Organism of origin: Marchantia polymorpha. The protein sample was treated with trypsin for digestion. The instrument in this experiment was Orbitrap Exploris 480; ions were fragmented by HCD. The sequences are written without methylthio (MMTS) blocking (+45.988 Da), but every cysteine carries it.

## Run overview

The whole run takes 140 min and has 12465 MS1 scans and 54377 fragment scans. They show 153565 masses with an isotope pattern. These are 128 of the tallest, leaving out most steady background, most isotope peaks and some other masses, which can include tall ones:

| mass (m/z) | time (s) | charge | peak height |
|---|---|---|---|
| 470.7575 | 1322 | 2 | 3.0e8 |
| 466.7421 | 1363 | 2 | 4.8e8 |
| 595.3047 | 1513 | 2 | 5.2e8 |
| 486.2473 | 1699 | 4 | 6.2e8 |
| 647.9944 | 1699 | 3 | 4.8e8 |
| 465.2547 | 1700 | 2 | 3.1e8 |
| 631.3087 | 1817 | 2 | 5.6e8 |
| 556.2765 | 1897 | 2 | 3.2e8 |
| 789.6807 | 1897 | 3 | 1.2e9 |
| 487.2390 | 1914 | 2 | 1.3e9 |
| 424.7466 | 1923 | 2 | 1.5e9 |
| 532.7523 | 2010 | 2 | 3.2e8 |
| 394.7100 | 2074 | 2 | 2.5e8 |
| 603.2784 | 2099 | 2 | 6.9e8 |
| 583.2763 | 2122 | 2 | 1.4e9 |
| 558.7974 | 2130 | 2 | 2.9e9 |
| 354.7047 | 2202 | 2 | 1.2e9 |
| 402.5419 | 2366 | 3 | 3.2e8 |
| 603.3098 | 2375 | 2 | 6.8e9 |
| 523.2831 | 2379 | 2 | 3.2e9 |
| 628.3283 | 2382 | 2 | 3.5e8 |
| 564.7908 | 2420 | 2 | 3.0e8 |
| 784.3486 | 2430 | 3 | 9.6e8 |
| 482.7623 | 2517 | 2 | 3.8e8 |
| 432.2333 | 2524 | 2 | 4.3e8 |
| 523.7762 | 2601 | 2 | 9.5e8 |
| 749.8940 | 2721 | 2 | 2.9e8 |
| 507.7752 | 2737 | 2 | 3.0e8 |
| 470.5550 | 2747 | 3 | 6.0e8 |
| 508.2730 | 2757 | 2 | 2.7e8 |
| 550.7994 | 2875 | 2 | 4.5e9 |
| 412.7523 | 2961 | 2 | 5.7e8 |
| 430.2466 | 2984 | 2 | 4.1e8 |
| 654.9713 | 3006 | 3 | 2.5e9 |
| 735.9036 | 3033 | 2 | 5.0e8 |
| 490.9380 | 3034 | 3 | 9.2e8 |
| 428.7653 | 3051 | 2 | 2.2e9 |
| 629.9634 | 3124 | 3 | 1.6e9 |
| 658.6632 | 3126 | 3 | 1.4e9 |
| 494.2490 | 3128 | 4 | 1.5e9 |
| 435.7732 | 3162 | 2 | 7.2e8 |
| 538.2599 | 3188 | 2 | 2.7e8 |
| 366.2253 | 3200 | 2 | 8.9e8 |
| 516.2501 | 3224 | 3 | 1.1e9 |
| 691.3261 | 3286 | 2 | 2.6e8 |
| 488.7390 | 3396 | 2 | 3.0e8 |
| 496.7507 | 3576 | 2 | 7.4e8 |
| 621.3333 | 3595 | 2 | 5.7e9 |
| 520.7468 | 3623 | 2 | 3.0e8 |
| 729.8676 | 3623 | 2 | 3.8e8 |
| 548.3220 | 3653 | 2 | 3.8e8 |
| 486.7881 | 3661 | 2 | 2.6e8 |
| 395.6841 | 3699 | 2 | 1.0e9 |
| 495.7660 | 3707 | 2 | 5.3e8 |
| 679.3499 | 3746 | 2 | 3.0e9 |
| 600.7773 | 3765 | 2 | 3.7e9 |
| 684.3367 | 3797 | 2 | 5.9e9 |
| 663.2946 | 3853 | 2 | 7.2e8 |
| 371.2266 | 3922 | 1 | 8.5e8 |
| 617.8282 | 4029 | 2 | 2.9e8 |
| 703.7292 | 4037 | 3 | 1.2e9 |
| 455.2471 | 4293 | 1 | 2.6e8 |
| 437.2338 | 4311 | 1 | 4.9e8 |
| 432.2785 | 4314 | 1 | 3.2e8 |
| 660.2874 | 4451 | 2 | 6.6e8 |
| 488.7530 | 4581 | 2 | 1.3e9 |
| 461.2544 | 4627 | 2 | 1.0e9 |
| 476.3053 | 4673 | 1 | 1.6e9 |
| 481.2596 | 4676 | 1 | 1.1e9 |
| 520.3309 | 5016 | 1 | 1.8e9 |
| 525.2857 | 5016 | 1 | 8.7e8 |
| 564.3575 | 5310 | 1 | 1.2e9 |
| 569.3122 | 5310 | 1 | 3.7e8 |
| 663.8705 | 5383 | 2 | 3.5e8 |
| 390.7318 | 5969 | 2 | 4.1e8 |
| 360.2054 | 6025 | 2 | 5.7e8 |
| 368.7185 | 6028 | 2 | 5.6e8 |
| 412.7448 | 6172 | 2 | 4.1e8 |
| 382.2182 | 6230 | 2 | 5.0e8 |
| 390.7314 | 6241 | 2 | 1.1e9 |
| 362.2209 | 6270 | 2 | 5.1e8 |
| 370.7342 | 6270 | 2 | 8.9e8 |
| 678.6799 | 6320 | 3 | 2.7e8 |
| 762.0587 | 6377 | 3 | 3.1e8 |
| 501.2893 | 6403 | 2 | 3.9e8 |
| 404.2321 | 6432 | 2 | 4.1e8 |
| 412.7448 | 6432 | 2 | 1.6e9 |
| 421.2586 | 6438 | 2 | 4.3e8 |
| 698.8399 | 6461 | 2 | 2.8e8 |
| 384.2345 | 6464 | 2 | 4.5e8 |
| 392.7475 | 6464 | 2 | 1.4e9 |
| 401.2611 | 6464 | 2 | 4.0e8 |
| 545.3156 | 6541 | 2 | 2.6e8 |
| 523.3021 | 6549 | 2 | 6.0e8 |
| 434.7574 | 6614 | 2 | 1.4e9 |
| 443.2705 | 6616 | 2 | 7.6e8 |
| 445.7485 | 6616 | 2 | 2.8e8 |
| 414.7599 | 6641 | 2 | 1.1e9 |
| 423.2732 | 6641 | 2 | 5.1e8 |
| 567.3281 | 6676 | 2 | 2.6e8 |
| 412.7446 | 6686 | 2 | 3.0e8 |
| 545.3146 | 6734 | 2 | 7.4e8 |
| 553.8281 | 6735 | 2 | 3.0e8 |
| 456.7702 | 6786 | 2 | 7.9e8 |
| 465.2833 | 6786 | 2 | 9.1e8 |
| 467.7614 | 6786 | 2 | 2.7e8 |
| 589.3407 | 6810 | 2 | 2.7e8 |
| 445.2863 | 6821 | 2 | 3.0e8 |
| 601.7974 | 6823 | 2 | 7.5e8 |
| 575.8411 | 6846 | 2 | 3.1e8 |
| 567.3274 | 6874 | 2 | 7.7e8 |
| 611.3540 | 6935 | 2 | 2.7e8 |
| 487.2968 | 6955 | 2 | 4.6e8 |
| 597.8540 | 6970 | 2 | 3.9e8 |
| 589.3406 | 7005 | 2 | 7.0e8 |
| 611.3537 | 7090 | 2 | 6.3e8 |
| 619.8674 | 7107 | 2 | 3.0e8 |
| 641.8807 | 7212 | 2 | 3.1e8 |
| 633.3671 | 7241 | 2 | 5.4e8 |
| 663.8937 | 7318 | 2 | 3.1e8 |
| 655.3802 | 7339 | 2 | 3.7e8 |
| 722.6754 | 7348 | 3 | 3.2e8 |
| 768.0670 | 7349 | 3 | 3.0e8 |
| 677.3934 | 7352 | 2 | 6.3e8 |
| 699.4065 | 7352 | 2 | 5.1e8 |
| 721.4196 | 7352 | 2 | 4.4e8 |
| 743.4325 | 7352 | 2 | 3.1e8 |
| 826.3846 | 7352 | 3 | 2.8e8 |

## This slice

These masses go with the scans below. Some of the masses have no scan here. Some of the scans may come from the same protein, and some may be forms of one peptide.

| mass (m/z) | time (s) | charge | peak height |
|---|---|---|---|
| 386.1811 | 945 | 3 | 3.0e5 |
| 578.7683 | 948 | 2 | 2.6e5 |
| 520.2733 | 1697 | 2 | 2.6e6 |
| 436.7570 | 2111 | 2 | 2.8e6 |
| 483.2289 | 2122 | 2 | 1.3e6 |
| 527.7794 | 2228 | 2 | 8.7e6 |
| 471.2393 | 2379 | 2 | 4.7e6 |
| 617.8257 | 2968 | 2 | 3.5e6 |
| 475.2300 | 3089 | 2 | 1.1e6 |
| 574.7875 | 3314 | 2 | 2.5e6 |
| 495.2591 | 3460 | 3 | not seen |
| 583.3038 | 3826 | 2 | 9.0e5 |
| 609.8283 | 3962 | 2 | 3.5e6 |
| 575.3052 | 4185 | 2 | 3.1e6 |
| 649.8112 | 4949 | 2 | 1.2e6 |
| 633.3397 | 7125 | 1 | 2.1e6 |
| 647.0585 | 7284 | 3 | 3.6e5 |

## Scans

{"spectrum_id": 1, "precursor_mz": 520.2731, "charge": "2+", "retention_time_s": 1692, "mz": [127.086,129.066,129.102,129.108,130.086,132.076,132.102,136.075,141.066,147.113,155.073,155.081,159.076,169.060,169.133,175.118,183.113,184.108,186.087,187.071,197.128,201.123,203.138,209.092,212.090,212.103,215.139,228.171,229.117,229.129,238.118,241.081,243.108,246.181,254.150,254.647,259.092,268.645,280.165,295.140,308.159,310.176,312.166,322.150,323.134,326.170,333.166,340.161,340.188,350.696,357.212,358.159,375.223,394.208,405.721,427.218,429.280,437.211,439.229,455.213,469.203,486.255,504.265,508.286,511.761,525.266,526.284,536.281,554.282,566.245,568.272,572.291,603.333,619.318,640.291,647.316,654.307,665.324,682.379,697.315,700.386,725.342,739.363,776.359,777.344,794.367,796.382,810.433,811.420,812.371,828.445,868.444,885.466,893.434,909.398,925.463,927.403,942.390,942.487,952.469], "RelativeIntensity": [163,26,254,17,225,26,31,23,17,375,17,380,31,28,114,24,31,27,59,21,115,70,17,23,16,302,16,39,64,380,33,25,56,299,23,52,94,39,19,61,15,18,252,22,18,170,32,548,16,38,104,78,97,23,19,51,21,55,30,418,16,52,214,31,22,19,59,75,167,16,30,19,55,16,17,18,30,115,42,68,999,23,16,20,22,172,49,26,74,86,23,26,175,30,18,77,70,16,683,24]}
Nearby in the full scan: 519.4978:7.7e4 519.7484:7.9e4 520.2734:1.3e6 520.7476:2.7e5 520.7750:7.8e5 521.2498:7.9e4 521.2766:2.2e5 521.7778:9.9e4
Leading candidate: PGGQPVEEVK, probability 99%
Protein: CTLH domain-containing protein (AXG93_392s1340, A0A176WRY7)
Peak identities:
  147.113 y1+
  246.181 y2+
  375.223 y3+
  504.265 y4+
  603.333 y5+
  700.386 y6+
  350.696 y6++
  828.445 y7+
  885.466 y8+
  942.487 y9+
  155.081 b2+
  212.103 b3+
  340.161 b4+
  437.211 b5+
  536.281 b6+
  665.324 b7+
  794.367 b8+
  893.434 b9+
  129.102 y1-H2O+
  130.086 y1-NH3+
  228.171 y2-H2O+
  357.212 y3-H2O+
  486.255 y4-H2O+
  682.379 y6-H2O+
  810.433 y7-H2O+
  811.420 y7-NH3+
  405.721 y7-H2O++
  868.444 y8-NH3+
  925.463 y9-NH3+
  322.150 b4-H2O+
  323.134 b4-NH3+
  647.316 b7-H2O+
  776.359 b8-H2O+
  777.344 b8-NH3+
  127.086 a2+
  184.108 a3+
  312.166 a4+
  508.286 a6+
  511.761 precursor-NH3++
  169.133 int(PV-CO)
  186.087 int(GQ)
  197.128 int(PV)
  201.123 int(VE-CO)
  229.117 int(VE)
  241.081 int(EE-H2O)
  243.108 int(GGQ)
  259.092 int(EE)
  308.159 int(PVE-H2O)
  326.170 int(PVE)
  358.159 int(VEE)
  455.213 int(PVEE)
  554.282 int(PVEEV)

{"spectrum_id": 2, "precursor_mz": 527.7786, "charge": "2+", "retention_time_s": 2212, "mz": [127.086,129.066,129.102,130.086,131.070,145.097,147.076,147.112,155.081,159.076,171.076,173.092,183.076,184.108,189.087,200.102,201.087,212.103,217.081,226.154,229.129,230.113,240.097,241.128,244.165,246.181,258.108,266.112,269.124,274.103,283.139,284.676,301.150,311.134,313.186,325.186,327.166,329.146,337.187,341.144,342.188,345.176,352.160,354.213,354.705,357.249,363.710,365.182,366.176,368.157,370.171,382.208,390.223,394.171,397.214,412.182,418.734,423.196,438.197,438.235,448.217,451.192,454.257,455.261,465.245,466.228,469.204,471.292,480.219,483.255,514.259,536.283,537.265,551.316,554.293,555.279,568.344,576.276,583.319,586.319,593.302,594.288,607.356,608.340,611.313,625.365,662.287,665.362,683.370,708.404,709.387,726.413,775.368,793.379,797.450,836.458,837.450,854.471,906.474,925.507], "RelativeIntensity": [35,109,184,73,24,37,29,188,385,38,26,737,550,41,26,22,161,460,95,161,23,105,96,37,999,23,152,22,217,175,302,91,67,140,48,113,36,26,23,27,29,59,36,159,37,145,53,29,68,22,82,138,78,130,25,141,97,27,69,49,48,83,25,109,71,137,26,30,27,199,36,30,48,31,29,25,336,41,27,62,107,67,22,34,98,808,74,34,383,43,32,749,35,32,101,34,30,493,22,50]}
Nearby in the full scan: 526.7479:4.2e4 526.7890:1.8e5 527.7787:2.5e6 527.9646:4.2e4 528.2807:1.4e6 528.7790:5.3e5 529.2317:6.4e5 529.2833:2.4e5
Leading candidate: EAGATGPNLPK, probability 99%
Protein: Mechanosensitive ion channel MscS domain-containing protein (AXG93_1774s1370, A0A176W1U8)
Peak identities:
  147.112 y1+
  244.165 y2+
  357.249 y3+
  471.292 y4+
  568.344 y5+
  284.676 y5++
  625.365 y6+
  313.186 y6++
  726.413 y7+
  363.710 y7++
  797.450 y8+
  854.471 y9+
  925.507 y10+
  201.087 b2+
  258.108 b3+
  329.146 b4+
  129.102 y1-H2O+
  130.086 y1-NH3+
  226.154 y2-H2O+
  551.316 y5-NH3+
  608.340 y6-NH3+
  708.404 y7-H2O+
  709.387 y7-NH3+
  354.705 y7-H2O++
  390.223 y8-H2O++
  836.458 y9-H2O+
  837.450 y9-NH3+
  418.734 y9-H2O++
  183.076 b2-H2O+
  240.097 b3-H2O+
  311.134 b4-H2O+
  412.182 b5-H2O+
  469.204 b6-H2O+
  793.379 b9-H2O+
  173.092 a2+
  230.113 a3+
  301.150 a4+
  127.086 int(GP-CO)
  129.066 int(AG)
  155.081 int(GP)
  159.076 int(TG)
  184.108 int(PN-CO)
  200.102 int(AGA)
  212.103 int(PN)
  269.124 int(GPN)
  325.186 int(PNL)
  327.166 int(ATGP)
  370.171 int(TGPN)
  382.208 int(GPNL)

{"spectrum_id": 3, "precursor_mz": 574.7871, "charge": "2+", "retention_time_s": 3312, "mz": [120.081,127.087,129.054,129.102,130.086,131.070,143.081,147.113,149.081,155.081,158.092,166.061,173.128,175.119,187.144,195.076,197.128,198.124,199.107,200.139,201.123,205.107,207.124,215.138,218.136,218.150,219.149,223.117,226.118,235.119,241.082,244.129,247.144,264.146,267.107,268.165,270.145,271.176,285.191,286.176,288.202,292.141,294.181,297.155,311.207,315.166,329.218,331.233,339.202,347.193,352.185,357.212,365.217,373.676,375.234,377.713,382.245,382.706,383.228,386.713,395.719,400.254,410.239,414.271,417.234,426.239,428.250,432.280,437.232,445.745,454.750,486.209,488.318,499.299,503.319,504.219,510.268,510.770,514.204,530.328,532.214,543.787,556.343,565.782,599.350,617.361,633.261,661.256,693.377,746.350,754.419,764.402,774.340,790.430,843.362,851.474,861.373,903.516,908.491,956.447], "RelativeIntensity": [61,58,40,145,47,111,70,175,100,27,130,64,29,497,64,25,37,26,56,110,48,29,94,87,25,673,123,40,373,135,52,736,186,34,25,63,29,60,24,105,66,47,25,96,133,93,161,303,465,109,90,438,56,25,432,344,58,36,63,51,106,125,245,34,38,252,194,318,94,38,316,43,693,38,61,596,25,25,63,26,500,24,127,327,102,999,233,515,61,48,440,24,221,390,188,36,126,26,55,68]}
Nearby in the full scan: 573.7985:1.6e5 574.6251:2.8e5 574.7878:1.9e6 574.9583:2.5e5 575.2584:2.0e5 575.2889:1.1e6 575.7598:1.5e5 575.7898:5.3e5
Leading candidate: [-17.0265]-QEGPHEISLR, probability 99%
Protein: Mechanosensitive ion channel MscS domain-containing protein (AXG93_1774s1370, A0A176W1U8)
Peak identities:
  175.119 y1+
  288.202 y2+
  375.234 y3+
  488.318 y4+
  617.361 y5+
  754.419 y6+
  377.713 y6++
  851.474 y7+
  426.239 y7++
  908.491 y8+
  454.750 y8++
  241.082 b2+
  532.214 b5+
  661.256 b6+
  774.340 b7+
  861.373 b8+
  158.092 y1-NH3+
  271.176 y2-NH3+
  599.350 y5-H2O+
  417.234 y7-H2O++
  445.745 y8-H2O++
  510.268 y9-H2O++
  514.204 b5-H2O+
  843.362 b8-H2O+
  956.447 b9-H2O+
  504.219 a5+
  633.261 a6+
  746.350 a7+
  565.782 precursor-H2O++
  127.087 int(GP-CO)
  155.081 int(GP)
  173.128 int(IS-CO)
  201.123 int(IS)
  207.124 int(PH-CO)
  235.119 int(PH)
  267.107 int(HE)
  292.141 int(GPH)
  510.770 y9-H2O++ isotope

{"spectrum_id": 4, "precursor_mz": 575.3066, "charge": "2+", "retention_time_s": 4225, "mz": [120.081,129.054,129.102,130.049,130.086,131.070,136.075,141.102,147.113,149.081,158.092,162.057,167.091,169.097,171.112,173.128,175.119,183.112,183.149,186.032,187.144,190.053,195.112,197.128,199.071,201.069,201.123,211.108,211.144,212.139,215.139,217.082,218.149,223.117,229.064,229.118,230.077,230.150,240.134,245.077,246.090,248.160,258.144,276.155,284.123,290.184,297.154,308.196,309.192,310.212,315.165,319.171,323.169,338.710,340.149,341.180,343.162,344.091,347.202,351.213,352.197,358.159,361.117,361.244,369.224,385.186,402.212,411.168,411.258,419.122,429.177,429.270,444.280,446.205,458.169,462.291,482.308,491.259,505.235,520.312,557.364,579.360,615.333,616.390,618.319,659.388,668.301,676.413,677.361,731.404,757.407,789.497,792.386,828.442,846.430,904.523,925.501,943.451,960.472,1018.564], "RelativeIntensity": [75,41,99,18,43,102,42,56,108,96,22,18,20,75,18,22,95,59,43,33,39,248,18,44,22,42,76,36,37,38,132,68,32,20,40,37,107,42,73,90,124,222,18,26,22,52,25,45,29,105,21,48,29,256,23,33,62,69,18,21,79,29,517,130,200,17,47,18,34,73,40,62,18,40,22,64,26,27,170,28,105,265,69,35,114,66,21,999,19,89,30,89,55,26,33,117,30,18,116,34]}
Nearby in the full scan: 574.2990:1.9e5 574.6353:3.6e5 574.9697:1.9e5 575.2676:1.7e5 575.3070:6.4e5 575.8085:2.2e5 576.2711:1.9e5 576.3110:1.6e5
Leading candidate: MNDLPPLPPR, probability 99%
Protein: Mechanosensitive ion channel MscS domain-containing protein (AXG93_1774s1370, A0A176W1U8)
Peak identities:
  175.119 y1+
  369.224 y3+
  482.308 y4+
  579.360 y5+
  290.184 y5++
  676.413 y6+
  338.710 y6++
  789.497 y7+
  904.523 y8+
  1018.564 y9+
  246.090 b2+
  361.117 b3+
  668.301 b6+
  158.092 y1-NH3+
  351.213 y3-H2O+
  352.197 y3-NH3+
  659.388 y6-NH3+
  229.064 b2-NH3+
  344.091 b3-NH3+
  183.149 int(LP-CO)
  195.112 int(PP)
  201.123 int(DL-CO)
  211.144 int(LP)
  229.118 int(DL)
  230.077 int(ND)
  308.196 int(LPP)
  343.162 int(NDL)

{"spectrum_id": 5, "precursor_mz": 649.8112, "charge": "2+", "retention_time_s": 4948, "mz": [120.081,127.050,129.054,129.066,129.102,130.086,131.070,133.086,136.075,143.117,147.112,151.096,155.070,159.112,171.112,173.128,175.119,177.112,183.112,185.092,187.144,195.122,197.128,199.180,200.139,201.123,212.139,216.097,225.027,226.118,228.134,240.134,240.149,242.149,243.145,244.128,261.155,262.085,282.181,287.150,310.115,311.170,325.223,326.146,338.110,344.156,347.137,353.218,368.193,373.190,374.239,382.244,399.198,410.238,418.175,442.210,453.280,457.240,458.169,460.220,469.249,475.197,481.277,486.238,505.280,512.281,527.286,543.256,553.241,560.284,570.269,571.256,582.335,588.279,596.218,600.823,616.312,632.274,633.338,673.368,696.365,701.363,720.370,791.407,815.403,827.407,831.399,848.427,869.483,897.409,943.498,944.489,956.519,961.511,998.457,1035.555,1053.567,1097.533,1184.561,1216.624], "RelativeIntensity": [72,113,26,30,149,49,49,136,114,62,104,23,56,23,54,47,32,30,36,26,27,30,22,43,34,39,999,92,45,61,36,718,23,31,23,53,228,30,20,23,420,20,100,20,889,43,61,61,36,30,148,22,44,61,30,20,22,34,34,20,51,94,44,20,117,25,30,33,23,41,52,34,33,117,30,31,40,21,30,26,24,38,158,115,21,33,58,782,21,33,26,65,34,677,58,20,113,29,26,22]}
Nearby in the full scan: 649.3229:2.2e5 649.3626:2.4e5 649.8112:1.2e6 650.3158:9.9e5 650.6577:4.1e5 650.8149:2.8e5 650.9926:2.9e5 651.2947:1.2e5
Leading candidate: S[+79.9663]GIIGASQMLNK, probability 99%
Protein: Mechanosensitive ion channel MscS domain-containing protein (AXG93_1774s1370, A0A176W1U8)
Peak identities:
  147.112 y1+
  261.155 y2+
  374.239 y3+
  505.280 y4+
  633.338 y5+
  720.370 y6+
  791.407 y7+
  848.427 y8+
  961.511 y9+
  225.027 b2+
  338.110 b3+
  129.102 y1-H2O+
  130.086 y1-NH3+
  243.145 y2-H2O+
  244.128 y2-NH3+
  616.312 y5-NH3+
  831.399 y8-NH3+
  943.498 y9-H2O+
  944.489 y9-NH3+
  127.050 b2-H3PO4+
  240.134 b3-H3PO4+
  353.218 b4-H3PO4+
  410.238 b5-H3PO4+
  481.277 b6-H3PO4+
  696.365 b8-H3PO4+
  827.407 b9-H3PO4+
  310.115 a3+
  600.823 precursor-H3PO4++
  129.066 int(GA)
  143.117 int(GI-CO)
  171.112 int(GI)
  200.139 int(LN-CO)
  216.097 int(SQ)
  228.134 int(LN)
  242.149 int(IGA)
  344.156 int(GASQ)
  347.137 int(SQM)
  373.190 int(QML)
  418.175 int(ASQM)
  460.220 int(SQML)

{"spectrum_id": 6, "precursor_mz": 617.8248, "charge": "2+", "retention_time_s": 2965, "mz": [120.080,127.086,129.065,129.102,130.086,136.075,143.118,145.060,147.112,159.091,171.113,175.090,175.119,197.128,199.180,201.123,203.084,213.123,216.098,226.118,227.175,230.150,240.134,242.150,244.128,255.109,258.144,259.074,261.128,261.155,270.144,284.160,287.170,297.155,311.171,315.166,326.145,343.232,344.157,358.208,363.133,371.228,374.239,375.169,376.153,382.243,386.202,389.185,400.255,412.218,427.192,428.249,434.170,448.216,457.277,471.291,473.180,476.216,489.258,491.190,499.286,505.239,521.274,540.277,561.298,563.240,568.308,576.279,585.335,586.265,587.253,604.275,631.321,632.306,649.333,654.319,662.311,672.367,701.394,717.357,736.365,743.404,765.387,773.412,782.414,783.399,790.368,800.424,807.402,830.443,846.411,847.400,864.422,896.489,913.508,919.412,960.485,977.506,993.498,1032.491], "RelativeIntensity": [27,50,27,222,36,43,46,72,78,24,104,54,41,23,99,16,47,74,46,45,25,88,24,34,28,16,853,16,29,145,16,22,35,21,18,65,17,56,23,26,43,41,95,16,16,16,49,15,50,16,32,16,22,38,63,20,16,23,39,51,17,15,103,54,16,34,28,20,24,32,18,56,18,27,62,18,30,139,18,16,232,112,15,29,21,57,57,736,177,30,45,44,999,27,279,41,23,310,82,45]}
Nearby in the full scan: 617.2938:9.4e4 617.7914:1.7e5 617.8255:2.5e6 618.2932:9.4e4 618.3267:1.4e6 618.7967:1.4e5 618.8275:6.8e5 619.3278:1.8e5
Against scan 5, the neutral mass is about 63.97 Da lighter. Recurring here: scan 5's y1+, y2+ and y3+.
Leading candidate: SGIIGASQM[+15.9949]LNK, probability 99%
Protein: Mechanosensitive ion channel MscS domain-containing protein (AXG93_1774s1370, A0A176W1U8)
Peak identities:
  147.112 y1+
  261.155 y2+
  374.239 y3+
  521.274 y4+
  649.333 y5+
  736.365 y6+
  807.402 y7+
  864.422 y8+
  977.506 y9+
  489.258 y9++
  145.060 b2+
  258.144 b3+
  371.228 b4+
  428.249 b5+
  499.286 b6+
  129.102 y1-H2O+
  130.086 y1-NH3+
  244.128 y2-NH3+
  457.277 y4-CH4SO+
  585.335 y5-CH4SO+
  632.306 y5-NH3+
  672.367 y6-CH4SO+
  743.404 y7-CH4SO+
  790.368 y7-NH3+
  800.424 y8-CH4SO+
  846.411 y8-H2O+
  847.400 y8-NH3+
  913.508 y9-CH4SO+
  960.485 y9-NH3+
  240.134 b3-H2O+
  568.308 b7-H2O+
  230.150 a3+
  343.232 a4+
  400.255 a5+
  471.291 a6+
  129.065 int(GA)
  143.118 int(GI-CO)
  171.113 int(GI)
  199.180 int(II-CO)
  216.098 int(SQ)
  227.175 int(II)
  242.150 int(IGA)
  261.128 int(M[+15.9949]L)
  344.157 int(GASQ)
  363.133 int(SQM[+15.9949])
  375.169 int(M[+15.9949]LN)
  389.185 int(QM[+15.9949]L)
  434.170 int(ASQM[+15.9949])
  476.216 int(SQM[+15.9949]L)

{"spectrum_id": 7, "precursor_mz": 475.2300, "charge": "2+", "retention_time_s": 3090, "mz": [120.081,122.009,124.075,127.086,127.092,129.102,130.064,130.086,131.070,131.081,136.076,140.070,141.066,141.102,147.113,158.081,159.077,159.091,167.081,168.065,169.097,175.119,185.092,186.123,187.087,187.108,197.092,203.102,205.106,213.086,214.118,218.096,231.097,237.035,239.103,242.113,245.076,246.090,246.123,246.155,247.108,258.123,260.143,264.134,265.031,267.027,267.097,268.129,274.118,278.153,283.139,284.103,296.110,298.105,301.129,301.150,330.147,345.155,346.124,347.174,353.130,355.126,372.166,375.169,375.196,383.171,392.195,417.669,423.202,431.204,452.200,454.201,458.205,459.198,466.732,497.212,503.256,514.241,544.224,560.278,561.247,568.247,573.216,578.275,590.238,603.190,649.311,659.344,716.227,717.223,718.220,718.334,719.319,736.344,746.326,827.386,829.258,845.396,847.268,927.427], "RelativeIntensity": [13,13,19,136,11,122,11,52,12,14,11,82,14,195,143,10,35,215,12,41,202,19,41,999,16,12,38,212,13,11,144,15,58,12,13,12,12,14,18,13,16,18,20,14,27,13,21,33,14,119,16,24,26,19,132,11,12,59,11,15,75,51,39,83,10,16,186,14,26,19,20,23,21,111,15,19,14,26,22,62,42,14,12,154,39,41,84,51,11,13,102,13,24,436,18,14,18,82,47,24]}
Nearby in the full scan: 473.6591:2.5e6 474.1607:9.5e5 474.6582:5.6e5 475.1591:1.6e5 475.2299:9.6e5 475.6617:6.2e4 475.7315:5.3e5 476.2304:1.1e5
Leading candidate: NVSAWNMK, probability 99%
Protein: Mechanosensitive ion channel MscS domain-containing protein (AXG93_1774s1370, A0A176W1U8)
Peak identities:
  147.113 y1+
  278.153 y2+
  392.195 y3+
  578.275 y4+
  649.311 y5+
  736.344 y6+
  214.118 b2+
  301.150 b3+
  129.102 y1-H2O+
  130.086 y1-NH3+
  260.143 y2-H2O+
  375.169 y3-NH3+
  561.247 y4-NH3+
  718.334 y6-H2O+
  719.319 y6-NH3+
  197.092 b2-NH3+
  283.139 b3-H2O+
  186.123 a2+
  131.081 int(SA-CO)
  141.066 int(SA-H2O)
  159.077 int(SA)
  169.097 int(VS-H2O)
  187.108 int(VS)
  218.096 int(NM-CO)
  246.090 int(NM)
  258.123 int(AW)
  301.129 int(WN)
  345.155 int(SAW)
  372.166 int(AWN)
  459.198 int(SAWN)
  159.091 imm W
Further peaks fit a co-eluting peptide: TEDCVGCK/2 at m/z 473.66, with b2+ 231.097, y2+ 296.110, b3+ 346.124, y3+ 353.130, y4+ 452.200, y6+ 716.227

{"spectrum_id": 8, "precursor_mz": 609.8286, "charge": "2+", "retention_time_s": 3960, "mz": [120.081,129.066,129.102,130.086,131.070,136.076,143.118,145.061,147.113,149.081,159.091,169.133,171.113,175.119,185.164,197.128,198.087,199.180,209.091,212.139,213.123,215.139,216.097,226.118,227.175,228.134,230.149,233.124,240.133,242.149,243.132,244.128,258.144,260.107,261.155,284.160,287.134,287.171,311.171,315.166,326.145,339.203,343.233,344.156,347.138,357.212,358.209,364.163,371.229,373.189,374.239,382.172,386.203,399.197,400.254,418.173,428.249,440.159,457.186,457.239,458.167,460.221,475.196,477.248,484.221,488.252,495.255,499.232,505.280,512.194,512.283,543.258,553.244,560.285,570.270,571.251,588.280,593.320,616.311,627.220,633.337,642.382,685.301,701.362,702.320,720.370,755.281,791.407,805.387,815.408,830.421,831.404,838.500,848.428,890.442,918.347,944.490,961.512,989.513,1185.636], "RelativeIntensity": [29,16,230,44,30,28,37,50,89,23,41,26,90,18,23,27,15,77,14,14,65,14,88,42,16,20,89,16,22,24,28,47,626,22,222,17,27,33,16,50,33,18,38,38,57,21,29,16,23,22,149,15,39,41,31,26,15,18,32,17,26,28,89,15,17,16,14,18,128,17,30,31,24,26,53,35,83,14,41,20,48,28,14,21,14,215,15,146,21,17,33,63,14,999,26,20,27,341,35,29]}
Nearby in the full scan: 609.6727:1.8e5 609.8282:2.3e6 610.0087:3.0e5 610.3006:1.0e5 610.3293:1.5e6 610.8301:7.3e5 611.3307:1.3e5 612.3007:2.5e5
Against scan 6, the neutral mass is about 15.99 Da lighter. Shared peaks include scan 6's b2+, b3+, b4+, b5+, y1+, y2+ and y3+. Shifted by that mass: that scan's y4+ to 505.280, y5+ to 633.337, y6+ to 720.370, y7+ to 791.407, y8+ to 848.428.
Leading candidate: SGIIGASQMLNK, probability 99%
Protein: Mechanosensitive ion channel MscS domain-containing protein (AXG93_1774s1370, A0A176W1U8)
Peak identities:
  147.113 y1+
  261.155 y2+
  374.239 y3+
  505.280 y4+
  633.337 y5+
  720.370 y6+
  791.407 y7+
  848.428 y8+
  961.512 y9+
  145.061 b2+
  258.144 b3+
  371.229 b4+
  428.249 b5+
  129.102 y1-H2O+
  130.086 y1-NH3+
  244.128 y2-NH3+
  357.212 y3-NH3+
  488.252 y4-NH3+
  616.311 y5-NH3+
  830.421 y8-H2O+
  831.404 y8-NH3+
  944.490 y9-NH3+
  240.133 b3-H2O+
  230.149 a3+
  343.233 a4+
  400.254 a5+
  129.066 int(GA)
  143.118 int(GI-CO)
  171.113 int(GI)
  198.087 int(SQ-H2O)
  199.180 int(II-CO)
  216.097 int(SQ)
  227.175 int(II)
  228.134 int(LN)
  242.149 int(IGA)
  260.107 int(QM)
  287.134 int(ASQ)
  344.156 int(GASQ)
  347.138 int(SQM)
  373.189 int(QML)
  418.173 int(ASQM)
  460.221 int(SQML)

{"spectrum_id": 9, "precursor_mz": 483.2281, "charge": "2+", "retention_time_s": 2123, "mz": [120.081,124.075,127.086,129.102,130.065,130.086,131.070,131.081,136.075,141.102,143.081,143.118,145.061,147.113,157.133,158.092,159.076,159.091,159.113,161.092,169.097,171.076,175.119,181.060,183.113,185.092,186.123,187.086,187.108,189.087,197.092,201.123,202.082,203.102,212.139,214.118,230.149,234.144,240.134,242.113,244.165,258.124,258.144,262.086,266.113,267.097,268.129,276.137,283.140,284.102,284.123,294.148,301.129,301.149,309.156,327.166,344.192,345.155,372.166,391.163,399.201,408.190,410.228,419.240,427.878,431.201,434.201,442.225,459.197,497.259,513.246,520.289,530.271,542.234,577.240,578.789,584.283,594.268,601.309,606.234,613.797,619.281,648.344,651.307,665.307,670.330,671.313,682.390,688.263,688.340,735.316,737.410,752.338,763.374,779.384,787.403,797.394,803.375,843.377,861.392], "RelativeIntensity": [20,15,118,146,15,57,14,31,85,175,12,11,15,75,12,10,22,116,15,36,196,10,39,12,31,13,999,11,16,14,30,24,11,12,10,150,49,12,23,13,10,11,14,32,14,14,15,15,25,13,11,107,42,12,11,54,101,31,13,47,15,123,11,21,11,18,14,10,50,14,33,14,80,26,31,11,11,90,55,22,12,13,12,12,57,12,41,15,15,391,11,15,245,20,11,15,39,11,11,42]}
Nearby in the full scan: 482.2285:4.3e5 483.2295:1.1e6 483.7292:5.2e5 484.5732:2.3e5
Against scan 7, this peptide measures about 16.00 Da heavier. Recurring here: scan 7's b2+, b3+ and y1+. Shifted by that mass: scan 7's y2+ to 294.148, y3+ to 408.190, y4+ to 594.268, y5+ to 665.307, y6+ to 752.338.
Leading candidate: NVSAWNM[+15.9949]K, probability 99%
Protein: Mechanosensitive ion channel MscS domain-containing protein (AXG93_1774s1370, A0A176W1U8)
Peak identities:
  147.113 y1+
  294.148 y2+
  408.190 y3+
  594.268 y4+
  665.307 y5+
  752.338 y6+
  214.118 b2+
  301.149 b3+
  129.102 y1-H2O+
  130.086 y1-NH3+
  230.149 y2-CH4SO+
  276.137 y2-H2O+
  344.192 y3-CH4SO+
  391.163 y3-NH3+
  530.271 y4-CH4SO+
  577.240 y4-NH3+
  601.309 y5-CH4SO+
  688.340 y6-CH4SO+
  735.316 y6-NH3+
  787.403 y7-CH4SO+
  197.092 b2-NH3+
  283.140 b3-H2O+
  284.123 b3-NH3+
  186.123 a2+
  131.081 int(SA-CO)
  159.076 int(SA)
  159.113 int(VS-CO)
  169.097 int(VS-H2O)
  187.108 int(VS)
  240.134 int(VSA-H2O)
  258.124 int(AW)
  258.144 int(VSA)
  262.086 int(NM[+15.9949])
  301.129 int(WN)
  345.155 int(SAW)
  372.166 int(AWN)
  459.197 int(SAWN)
  159.091 imm W

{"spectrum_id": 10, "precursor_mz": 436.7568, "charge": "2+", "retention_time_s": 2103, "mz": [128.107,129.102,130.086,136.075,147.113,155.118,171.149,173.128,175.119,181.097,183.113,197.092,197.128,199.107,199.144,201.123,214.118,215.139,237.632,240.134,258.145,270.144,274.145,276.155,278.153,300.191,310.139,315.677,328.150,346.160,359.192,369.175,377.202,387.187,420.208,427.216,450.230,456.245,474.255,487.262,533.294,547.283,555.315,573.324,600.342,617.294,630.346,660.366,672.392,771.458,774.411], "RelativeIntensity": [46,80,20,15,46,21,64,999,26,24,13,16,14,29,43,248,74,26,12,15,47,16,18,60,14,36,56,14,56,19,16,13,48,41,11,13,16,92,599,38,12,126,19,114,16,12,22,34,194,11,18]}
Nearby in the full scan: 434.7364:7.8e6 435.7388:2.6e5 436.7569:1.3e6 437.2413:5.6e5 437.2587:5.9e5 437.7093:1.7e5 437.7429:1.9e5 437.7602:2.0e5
Leading candidate: TVVVPTEK, probability 99%
Protein: ATP citrate synthase (AXG93_4908s1150, A0A176WA76)
Peak identities:
  147.113 y1+
  276.155 y2+
  377.202 y3+
  474.255 y4+
  237.632 y4++
  573.324 y5+
  672.392 y6+
  771.458 y7+
  201.123 b2+
  300.191 b3+
  129.102 y1-H2O+
  130.086 y1-NH3+
  258.145 y2-H2O+
  359.192 y3-H2O+
  456.245 y4-H2O+
  555.315 y5-H2O+
  183.113 b2-H2O+
  173.128 a2+
  171.149 int(VV-CO)
  181.097 int(PT-H2O)
  197.128 int(VP)
  199.107 int(PT)
  199.144 int(VV)
  310.139 int(PTE-H2O)
  328.150 int(PTE)
  427.216 int(VPTE)

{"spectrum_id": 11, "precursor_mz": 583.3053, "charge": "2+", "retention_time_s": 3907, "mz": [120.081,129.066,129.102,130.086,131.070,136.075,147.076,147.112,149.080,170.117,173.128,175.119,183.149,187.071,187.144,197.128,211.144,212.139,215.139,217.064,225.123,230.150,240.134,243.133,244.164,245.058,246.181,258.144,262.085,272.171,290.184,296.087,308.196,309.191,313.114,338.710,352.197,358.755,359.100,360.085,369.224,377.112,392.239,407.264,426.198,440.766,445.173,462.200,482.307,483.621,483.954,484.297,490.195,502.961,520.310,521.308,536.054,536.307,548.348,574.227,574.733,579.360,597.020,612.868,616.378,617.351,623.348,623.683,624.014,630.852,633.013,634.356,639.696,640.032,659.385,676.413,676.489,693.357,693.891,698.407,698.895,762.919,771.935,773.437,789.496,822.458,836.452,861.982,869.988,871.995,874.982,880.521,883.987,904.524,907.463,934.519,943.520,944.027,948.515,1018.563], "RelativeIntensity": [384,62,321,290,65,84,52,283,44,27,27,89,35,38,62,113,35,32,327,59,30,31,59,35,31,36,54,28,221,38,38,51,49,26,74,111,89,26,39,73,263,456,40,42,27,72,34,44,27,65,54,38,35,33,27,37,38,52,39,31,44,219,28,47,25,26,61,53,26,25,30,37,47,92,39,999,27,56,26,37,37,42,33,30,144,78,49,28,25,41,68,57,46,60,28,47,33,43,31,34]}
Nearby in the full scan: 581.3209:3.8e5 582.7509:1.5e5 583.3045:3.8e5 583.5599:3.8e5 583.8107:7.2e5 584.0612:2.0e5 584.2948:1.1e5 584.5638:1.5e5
Against scan 4, the neutral mass is about 16.00 Da heavier. The peaks in common include scan 4's y4+, y5+, y5++, y6+, y6++, y7+, y8+ and y9+. Shifted by that mass: that scan's b2+ to 262.085, b3+ to 377.112.
Leading candidate: M[+15.9949]NDLPPLPPR, probability 99%
Protein: Mechanosensitive ion channel MscS domain-containing protein (AXG93_1774s1370, A0A176W1U8)
Peak identities:
  175.119 y1+
  272.171 y2+
  369.224 y3+
  482.307 y4+
  579.360 y5+
  290.184 y5++
  676.413 y6+
  338.710 y6++
  789.496 y7+
  904.524 y8+
  1018.563 y9+
  262.085 b2+
  377.112 b3+
  490.195 b4+
  352.197 y3-NH3+
  659.385 y6-NH3+
  245.058 b2-NH3+
  313.114 b3-CH4SO+
  359.100 b3-H2O+
  360.085 b3-NH3+
  426.198 b4-CH4SO+
  462.200 a4+
  308.196 int(LPP)

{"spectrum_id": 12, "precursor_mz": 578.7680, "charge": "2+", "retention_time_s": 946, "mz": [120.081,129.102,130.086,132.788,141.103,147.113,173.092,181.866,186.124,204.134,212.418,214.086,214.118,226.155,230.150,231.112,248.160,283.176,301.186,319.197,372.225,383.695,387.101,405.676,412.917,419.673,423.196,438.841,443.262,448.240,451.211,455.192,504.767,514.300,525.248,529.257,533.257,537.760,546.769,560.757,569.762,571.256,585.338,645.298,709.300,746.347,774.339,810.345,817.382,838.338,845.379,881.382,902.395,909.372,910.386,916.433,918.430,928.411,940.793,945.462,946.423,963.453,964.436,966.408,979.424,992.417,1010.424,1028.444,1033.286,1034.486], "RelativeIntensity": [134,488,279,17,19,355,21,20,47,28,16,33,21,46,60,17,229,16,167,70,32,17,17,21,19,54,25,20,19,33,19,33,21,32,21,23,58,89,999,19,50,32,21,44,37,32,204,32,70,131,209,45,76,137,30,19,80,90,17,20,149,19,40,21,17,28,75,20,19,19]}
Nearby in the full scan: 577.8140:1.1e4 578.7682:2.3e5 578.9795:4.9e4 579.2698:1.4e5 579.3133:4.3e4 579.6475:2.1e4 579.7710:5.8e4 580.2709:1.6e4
Leading candidate: FM[+15.9949]REEEATK, probability 99%
Protein: Mechanosensitive ion channel MscS domain-containing protein (AXG93_1774s1370, A0A176W1U8)
Peak identities:
  147.113 y1+
  248.160 y2+
  319.197 y3+
  448.240 y4+
  451.211 b3+
  709.300 b5+
  838.338 b6+
  419.673 b6++
  909.372 b7+
  455.192 b7++
  1010.424 b8+
  129.102 y1-H2O+
  130.086 y1-NH3+
  230.150 y2-H2O+
  301.186 y3-H2O+
  945.462 y8-CH4SO+
  231.112 b2-CH4SO+
  645.298 b5-CH4SO+
  774.339 b6-CH4SO+
  845.379 b7-CH4SO+
  946.423 b8-CH4SO+
  992.417 b8-H2O+
  810.345 a6+
  881.382 a7+
  546.769 precursor-CH4SO++
  569.762 precursor-H2O++
  120.081 imm F

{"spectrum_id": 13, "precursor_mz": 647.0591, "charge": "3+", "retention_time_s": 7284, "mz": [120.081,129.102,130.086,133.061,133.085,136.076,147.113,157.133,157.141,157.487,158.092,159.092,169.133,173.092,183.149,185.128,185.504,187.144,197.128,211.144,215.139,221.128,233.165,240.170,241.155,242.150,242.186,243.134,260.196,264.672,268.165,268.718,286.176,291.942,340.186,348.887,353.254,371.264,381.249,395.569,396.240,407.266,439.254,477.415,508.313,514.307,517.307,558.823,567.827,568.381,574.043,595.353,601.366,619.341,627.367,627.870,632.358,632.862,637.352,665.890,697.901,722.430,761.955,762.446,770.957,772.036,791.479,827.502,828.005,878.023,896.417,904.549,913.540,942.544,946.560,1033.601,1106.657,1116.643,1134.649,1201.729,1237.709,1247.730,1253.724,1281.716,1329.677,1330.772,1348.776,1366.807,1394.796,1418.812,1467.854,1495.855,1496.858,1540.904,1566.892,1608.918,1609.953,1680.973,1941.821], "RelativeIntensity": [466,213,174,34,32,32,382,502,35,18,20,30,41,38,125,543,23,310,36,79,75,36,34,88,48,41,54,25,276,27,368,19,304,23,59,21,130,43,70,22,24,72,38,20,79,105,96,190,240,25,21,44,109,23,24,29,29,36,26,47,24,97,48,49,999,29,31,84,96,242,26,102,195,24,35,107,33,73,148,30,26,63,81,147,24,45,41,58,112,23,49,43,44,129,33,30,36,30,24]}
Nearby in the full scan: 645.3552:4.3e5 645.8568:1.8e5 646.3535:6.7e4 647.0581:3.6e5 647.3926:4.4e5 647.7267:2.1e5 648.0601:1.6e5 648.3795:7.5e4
Leading candidate: IATLPLEVRPVIETFLK, probability 99%
Protein: ATP citrate synthase (AXG93_4908s1150, A0A176WA76)
Peak identities:
  147.113 y1+
  260.196 y2+
  407.266 y3+
  508.313 y4+
  637.352 y5+
  946.560 y8+
  1201.729 y10+
  601.366 y10++
  1330.772 y11+
  665.890 y11++
  722.430 y12++
  1540.904 y13+
  770.957 y13++
  827.502 y14++
  878.023 y15++
  913.540 y16++
  185.128 b2+
  286.176 b3+
  129.102 y1-H2O+
  130.086 y1-NH3+
  242.186 y2-H2O+
  619.341 y5-H2O+
  761.955 y13-H2O++
  762.446 y13-NH3++
  268.165 b3-H2O+
  381.249 b4-H2O+
  157.133 a2+
  169.133 int(PV-CO)
  173.092 int(AT)
  183.149 int(LP-CO)
  187.144 int(TL-CO)
  197.128 int(PV)
  211.144 int(LP)
  215.139 int(TL)
  243.134 int(LE)
  340.186 int(PLE)
  439.254 int(PLEV)
  595.353 int(PLEVR)
  120.081 imm F
  828.005 y14++ isotope

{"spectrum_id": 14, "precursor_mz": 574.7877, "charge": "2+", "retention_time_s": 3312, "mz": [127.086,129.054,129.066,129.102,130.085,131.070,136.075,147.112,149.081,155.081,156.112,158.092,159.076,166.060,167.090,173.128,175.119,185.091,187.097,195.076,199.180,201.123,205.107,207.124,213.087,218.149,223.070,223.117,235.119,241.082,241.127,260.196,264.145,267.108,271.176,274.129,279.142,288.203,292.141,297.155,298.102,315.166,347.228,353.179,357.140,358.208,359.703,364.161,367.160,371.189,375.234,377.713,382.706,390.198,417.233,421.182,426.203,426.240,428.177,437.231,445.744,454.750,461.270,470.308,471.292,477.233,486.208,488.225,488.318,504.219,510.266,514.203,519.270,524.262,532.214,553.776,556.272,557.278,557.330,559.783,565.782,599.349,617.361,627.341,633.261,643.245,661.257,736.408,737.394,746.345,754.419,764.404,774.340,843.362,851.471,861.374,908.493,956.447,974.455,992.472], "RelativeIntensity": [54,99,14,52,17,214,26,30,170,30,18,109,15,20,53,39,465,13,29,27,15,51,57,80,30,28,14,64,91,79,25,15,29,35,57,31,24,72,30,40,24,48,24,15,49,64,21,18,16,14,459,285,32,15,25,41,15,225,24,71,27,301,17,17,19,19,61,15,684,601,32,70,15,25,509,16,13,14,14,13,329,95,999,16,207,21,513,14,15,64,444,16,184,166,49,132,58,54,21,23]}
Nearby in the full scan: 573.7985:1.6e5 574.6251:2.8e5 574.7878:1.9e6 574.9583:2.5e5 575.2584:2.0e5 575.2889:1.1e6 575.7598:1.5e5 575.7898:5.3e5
The same precursor as scan 3 and at about the same time. The peaks in common include that scan's y4+, y5+, y6+, y6++, y7+, y7++, y8+ and y8++.
Leading candidate: [-17.0265]-QEGPHEISLR, probability 99%
Protein: Mechanosensitive ion channel MscS domain-containing protein (AXG93_1774s1370, A0A176W1U8)
Peak identities:
  175.119 y1+
  288.203 y2+
  375.234 y3+
  488.318 y4+
  617.361 y5+
  754.419 y6+
  377.713 y6++
  851.471 y7+
  426.240 y7++
  908.493 y8+
  454.750 y8++
  519.270 y9++
  241.082 b2+
  298.102 b3+
  532.214 b5+
  661.257 b6+
  774.340 b7+
  861.374 b8+
  974.455 b9+
  158.092 y1-NH3+
  271.176 y2-NH3+
  358.208 y3-NH3+
  470.308 y4-H2O+
  471.292 y4-NH3+
  599.349 y5-H2O+
  736.408 y6-H2O+
  737.394 y6-NH3+
  417.233 y7-H2O++
  445.744 y8-H2O++
  510.266 y9-H2O++
  223.070 b2-H2O+
  514.203 b5-H2O+
  643.245 b6-H2O+
  843.362 b8-H2O+
  956.447 b9-H2O+
  213.087 a2+
  504.219 a5+
  633.261 a6+
  746.345 a7+
  565.782 precursor-H2O++
  127.086 int(GP-CO)
  155.081 int(GP)
  173.128 int(IS-CO)
  201.123 int(IS)
  207.124 int(PH-CO)
  235.119 int(PH)
  267.108 int(HE)
  292.141 int(GPH)
  364.161 int(PHE)
  421.182 int(EGPH)

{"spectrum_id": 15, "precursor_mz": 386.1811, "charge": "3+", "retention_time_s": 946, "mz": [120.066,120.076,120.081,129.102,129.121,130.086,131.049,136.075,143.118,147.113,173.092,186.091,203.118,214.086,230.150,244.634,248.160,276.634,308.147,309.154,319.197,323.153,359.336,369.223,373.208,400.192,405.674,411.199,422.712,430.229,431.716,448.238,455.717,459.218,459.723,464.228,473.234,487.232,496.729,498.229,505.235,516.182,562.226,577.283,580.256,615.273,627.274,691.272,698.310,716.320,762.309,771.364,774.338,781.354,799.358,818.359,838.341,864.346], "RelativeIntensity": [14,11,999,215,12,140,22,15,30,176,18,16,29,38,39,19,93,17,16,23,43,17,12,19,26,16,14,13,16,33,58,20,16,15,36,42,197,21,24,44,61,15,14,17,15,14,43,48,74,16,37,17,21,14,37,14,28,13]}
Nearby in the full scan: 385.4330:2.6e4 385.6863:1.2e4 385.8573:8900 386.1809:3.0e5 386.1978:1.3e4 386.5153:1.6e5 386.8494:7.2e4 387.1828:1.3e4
Same neutral mass as scan 12, at another charge and at about the same time. Shared peaks include scan 12's b6+, y1+, y2+, y3+ and y4+.
Leading candidate: FM[+15.9949]REEEATK, probability 99%
Protein: Mechanosensitive ion channel MscS domain-containing protein (AXG93_1774s1370, A0A176W1U8)
Peak identities:
  147.113 y1+
  248.160 y2+
  319.197 y3+
  448.238 y4+
  577.283 y5+
  431.716 y7++
  505.235 y8++
  580.256 b4+
  838.341 b6+
  129.102 y1-H2O+
  130.086 y1-NH3+
  230.150 y2-H2O+
  430.229 y4-H2O+
  422.712 y7-H2O++
  473.234 y8-CH4SO++
  774.338 b6-CH4SO+
  173.092 int(AT)
  562.226 int(M[+15.9949]REE)
  120.081 imm F

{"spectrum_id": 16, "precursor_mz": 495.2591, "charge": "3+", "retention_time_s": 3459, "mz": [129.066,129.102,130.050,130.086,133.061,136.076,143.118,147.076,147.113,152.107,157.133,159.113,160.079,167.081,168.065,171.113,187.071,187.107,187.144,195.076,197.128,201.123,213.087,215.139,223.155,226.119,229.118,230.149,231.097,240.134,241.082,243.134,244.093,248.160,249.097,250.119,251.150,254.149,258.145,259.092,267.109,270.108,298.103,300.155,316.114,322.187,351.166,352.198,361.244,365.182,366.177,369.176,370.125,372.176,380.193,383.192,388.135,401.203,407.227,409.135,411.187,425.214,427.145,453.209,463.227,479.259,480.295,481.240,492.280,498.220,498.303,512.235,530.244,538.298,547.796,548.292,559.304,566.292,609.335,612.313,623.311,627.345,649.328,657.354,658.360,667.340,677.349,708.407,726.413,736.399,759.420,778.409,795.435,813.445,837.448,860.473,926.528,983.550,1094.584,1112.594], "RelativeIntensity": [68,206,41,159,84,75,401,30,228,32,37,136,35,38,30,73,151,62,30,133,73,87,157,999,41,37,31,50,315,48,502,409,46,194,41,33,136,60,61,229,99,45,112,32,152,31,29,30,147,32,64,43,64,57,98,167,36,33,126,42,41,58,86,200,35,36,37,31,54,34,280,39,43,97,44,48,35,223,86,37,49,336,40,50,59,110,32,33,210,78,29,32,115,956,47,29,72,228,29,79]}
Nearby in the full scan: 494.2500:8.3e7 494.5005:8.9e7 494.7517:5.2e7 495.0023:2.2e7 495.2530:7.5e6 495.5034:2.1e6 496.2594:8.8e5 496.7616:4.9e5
Leading candidate: LEEEGISVEHLTK, probability 99%
Protein: Mechanosensitive ion channel MscS domain-containing protein (AXG93_1774s1370, A0A176W1U8)
Peak identities:
  147.113 y1+
  248.160 y2+
  361.244 y3+
  498.303 y4+
  627.345 y5+
  726.413 y6+
  813.445 y7+
  407.227 y7++
  926.528 y8+
  983.550 y9+
  492.280 y9++
  1112.594 y10+
  243.134 b2+
  372.176 b3+
  129.102 y1-H2O+
  130.086 y1-NH3+
  230.149 y2-H2O+
  480.295 y4-H2O+
  609.335 y5-H2O+
  708.407 y6-H2O+
  795.435 y7-H2O+
  1094.584 y10-H2O+
  547.796 y10-H2O++
  548.292 y10-NH3++
  612.313 y11-H2O++
  215.139 a2+
  143.118 int(GI-CO)
  159.113 int(SV-CO)
  171.113 int(GI)
  187.071 int(EG)
  187.107 int(SV)
  201.123 int(IS)
  223.155 int(HL-CO)
  229.118 int(VE)
  231.097 int(EE-CO)
  240.134 int(GIS-H2O)
  241.082 int(EE-H2O)
  249.097 int(EH-H2O)
  251.150 int(HL)
  258.145 int(GIS)
  259.092 int(EE)
  267.109 int(EH)
  298.103 int(EEG-H2O)
  300.155 int(EGI)
  316.114 int(EEG)
  352.198 int(HLT)
  366.177 int(VEH)
  370.125 int(EEE-H2O)
  380.193 int(EHL)
  388.135 int(EEE)
  453.209 int(SVEH)
  479.259 int(VEHL)
  481.240 int(EHLT)

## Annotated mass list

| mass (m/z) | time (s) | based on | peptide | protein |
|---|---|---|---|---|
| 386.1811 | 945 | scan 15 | FM[+15.9949]REEEATK | Mechanosensitive ion channel MscS domain-containing protein (A0A176W1U8) |
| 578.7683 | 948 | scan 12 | FM[+15.9949]REEEATK | Mechanosensitive ion channel MscS domain-containing protein (A0A176W1U8) |
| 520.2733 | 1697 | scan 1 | PGGQPVEEVK | CTLH domain-containing protein (A0A176WRY7) |
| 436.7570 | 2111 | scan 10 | TVVVPTEK | ATP citrate synthase (A0A176WA76) |
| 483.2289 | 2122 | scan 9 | NVSAWNM[+15.9949]K | Mechanosensitive ion channel MscS domain-containing protein (A0A176W1U8) |
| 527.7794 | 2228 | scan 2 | EAGATGPNLPK | Mechanosensitive ion channel MscS domain-containing protein (A0A176W1U8) |
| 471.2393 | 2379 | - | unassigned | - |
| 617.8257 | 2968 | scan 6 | SGIIGASQM[+15.9949]LNK | Mechanosensitive ion channel MscS domain-containing protein (A0A176W1U8) |
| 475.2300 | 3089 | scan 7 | NVSAWNMK | Mechanosensitive ion channel MscS domain-containing protein (A0A176W1U8) |
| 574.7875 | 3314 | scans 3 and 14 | [-17.0265]-QEGPHEISLR | Mechanosensitive ion channel MscS domain-containing protein (A0A176W1U8) |
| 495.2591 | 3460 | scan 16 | LEEEGISVEHLTK | Mechanosensitive ion channel MscS domain-containing protein (A0A176W1U8) |
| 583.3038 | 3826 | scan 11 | M[+15.9949]NDLPPLPPR | Mechanosensitive ion channel MscS domain-containing protein (A0A176W1U8) |
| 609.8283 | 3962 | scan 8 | SGIIGASQMLNK | Mechanosensitive ion channel MscS domain-containing protein (A0A176W1U8) |
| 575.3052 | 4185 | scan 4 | MNDLPPLPPR | Mechanosensitive ion channel MscS domain-containing protein (A0A176W1U8) |
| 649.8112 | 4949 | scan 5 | S[+79.9663]GIIGASQMLNK | Mechanosensitive ion channel MscS domain-containing protein (A0A176W1U8) |
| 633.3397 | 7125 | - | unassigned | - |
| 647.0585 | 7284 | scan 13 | IATLPLEVRPVIETFLK | ATP citrate synthase (A0A176WA76) |

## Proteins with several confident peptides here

- Scans 2, 3, 4, 5, 6, 7, 8, 9, 11, 12, 14, 15 and 16: 7 peptides of Mechanosensitive ion channel MscS domain-containing protein (AXG93_1774s1370, A0A176W1U8). These scans cover residues 687-707, 709-720, 747-759, 764-771, 833-841 and 1109-1118 of its 1121 residues.
- Scans 10 and 13: 2 peptides of ATP citrate synthase (AXG93_4908s1150, A0A176WA76). These scans cover residues 149-156 and 167-183 of its 423 residues.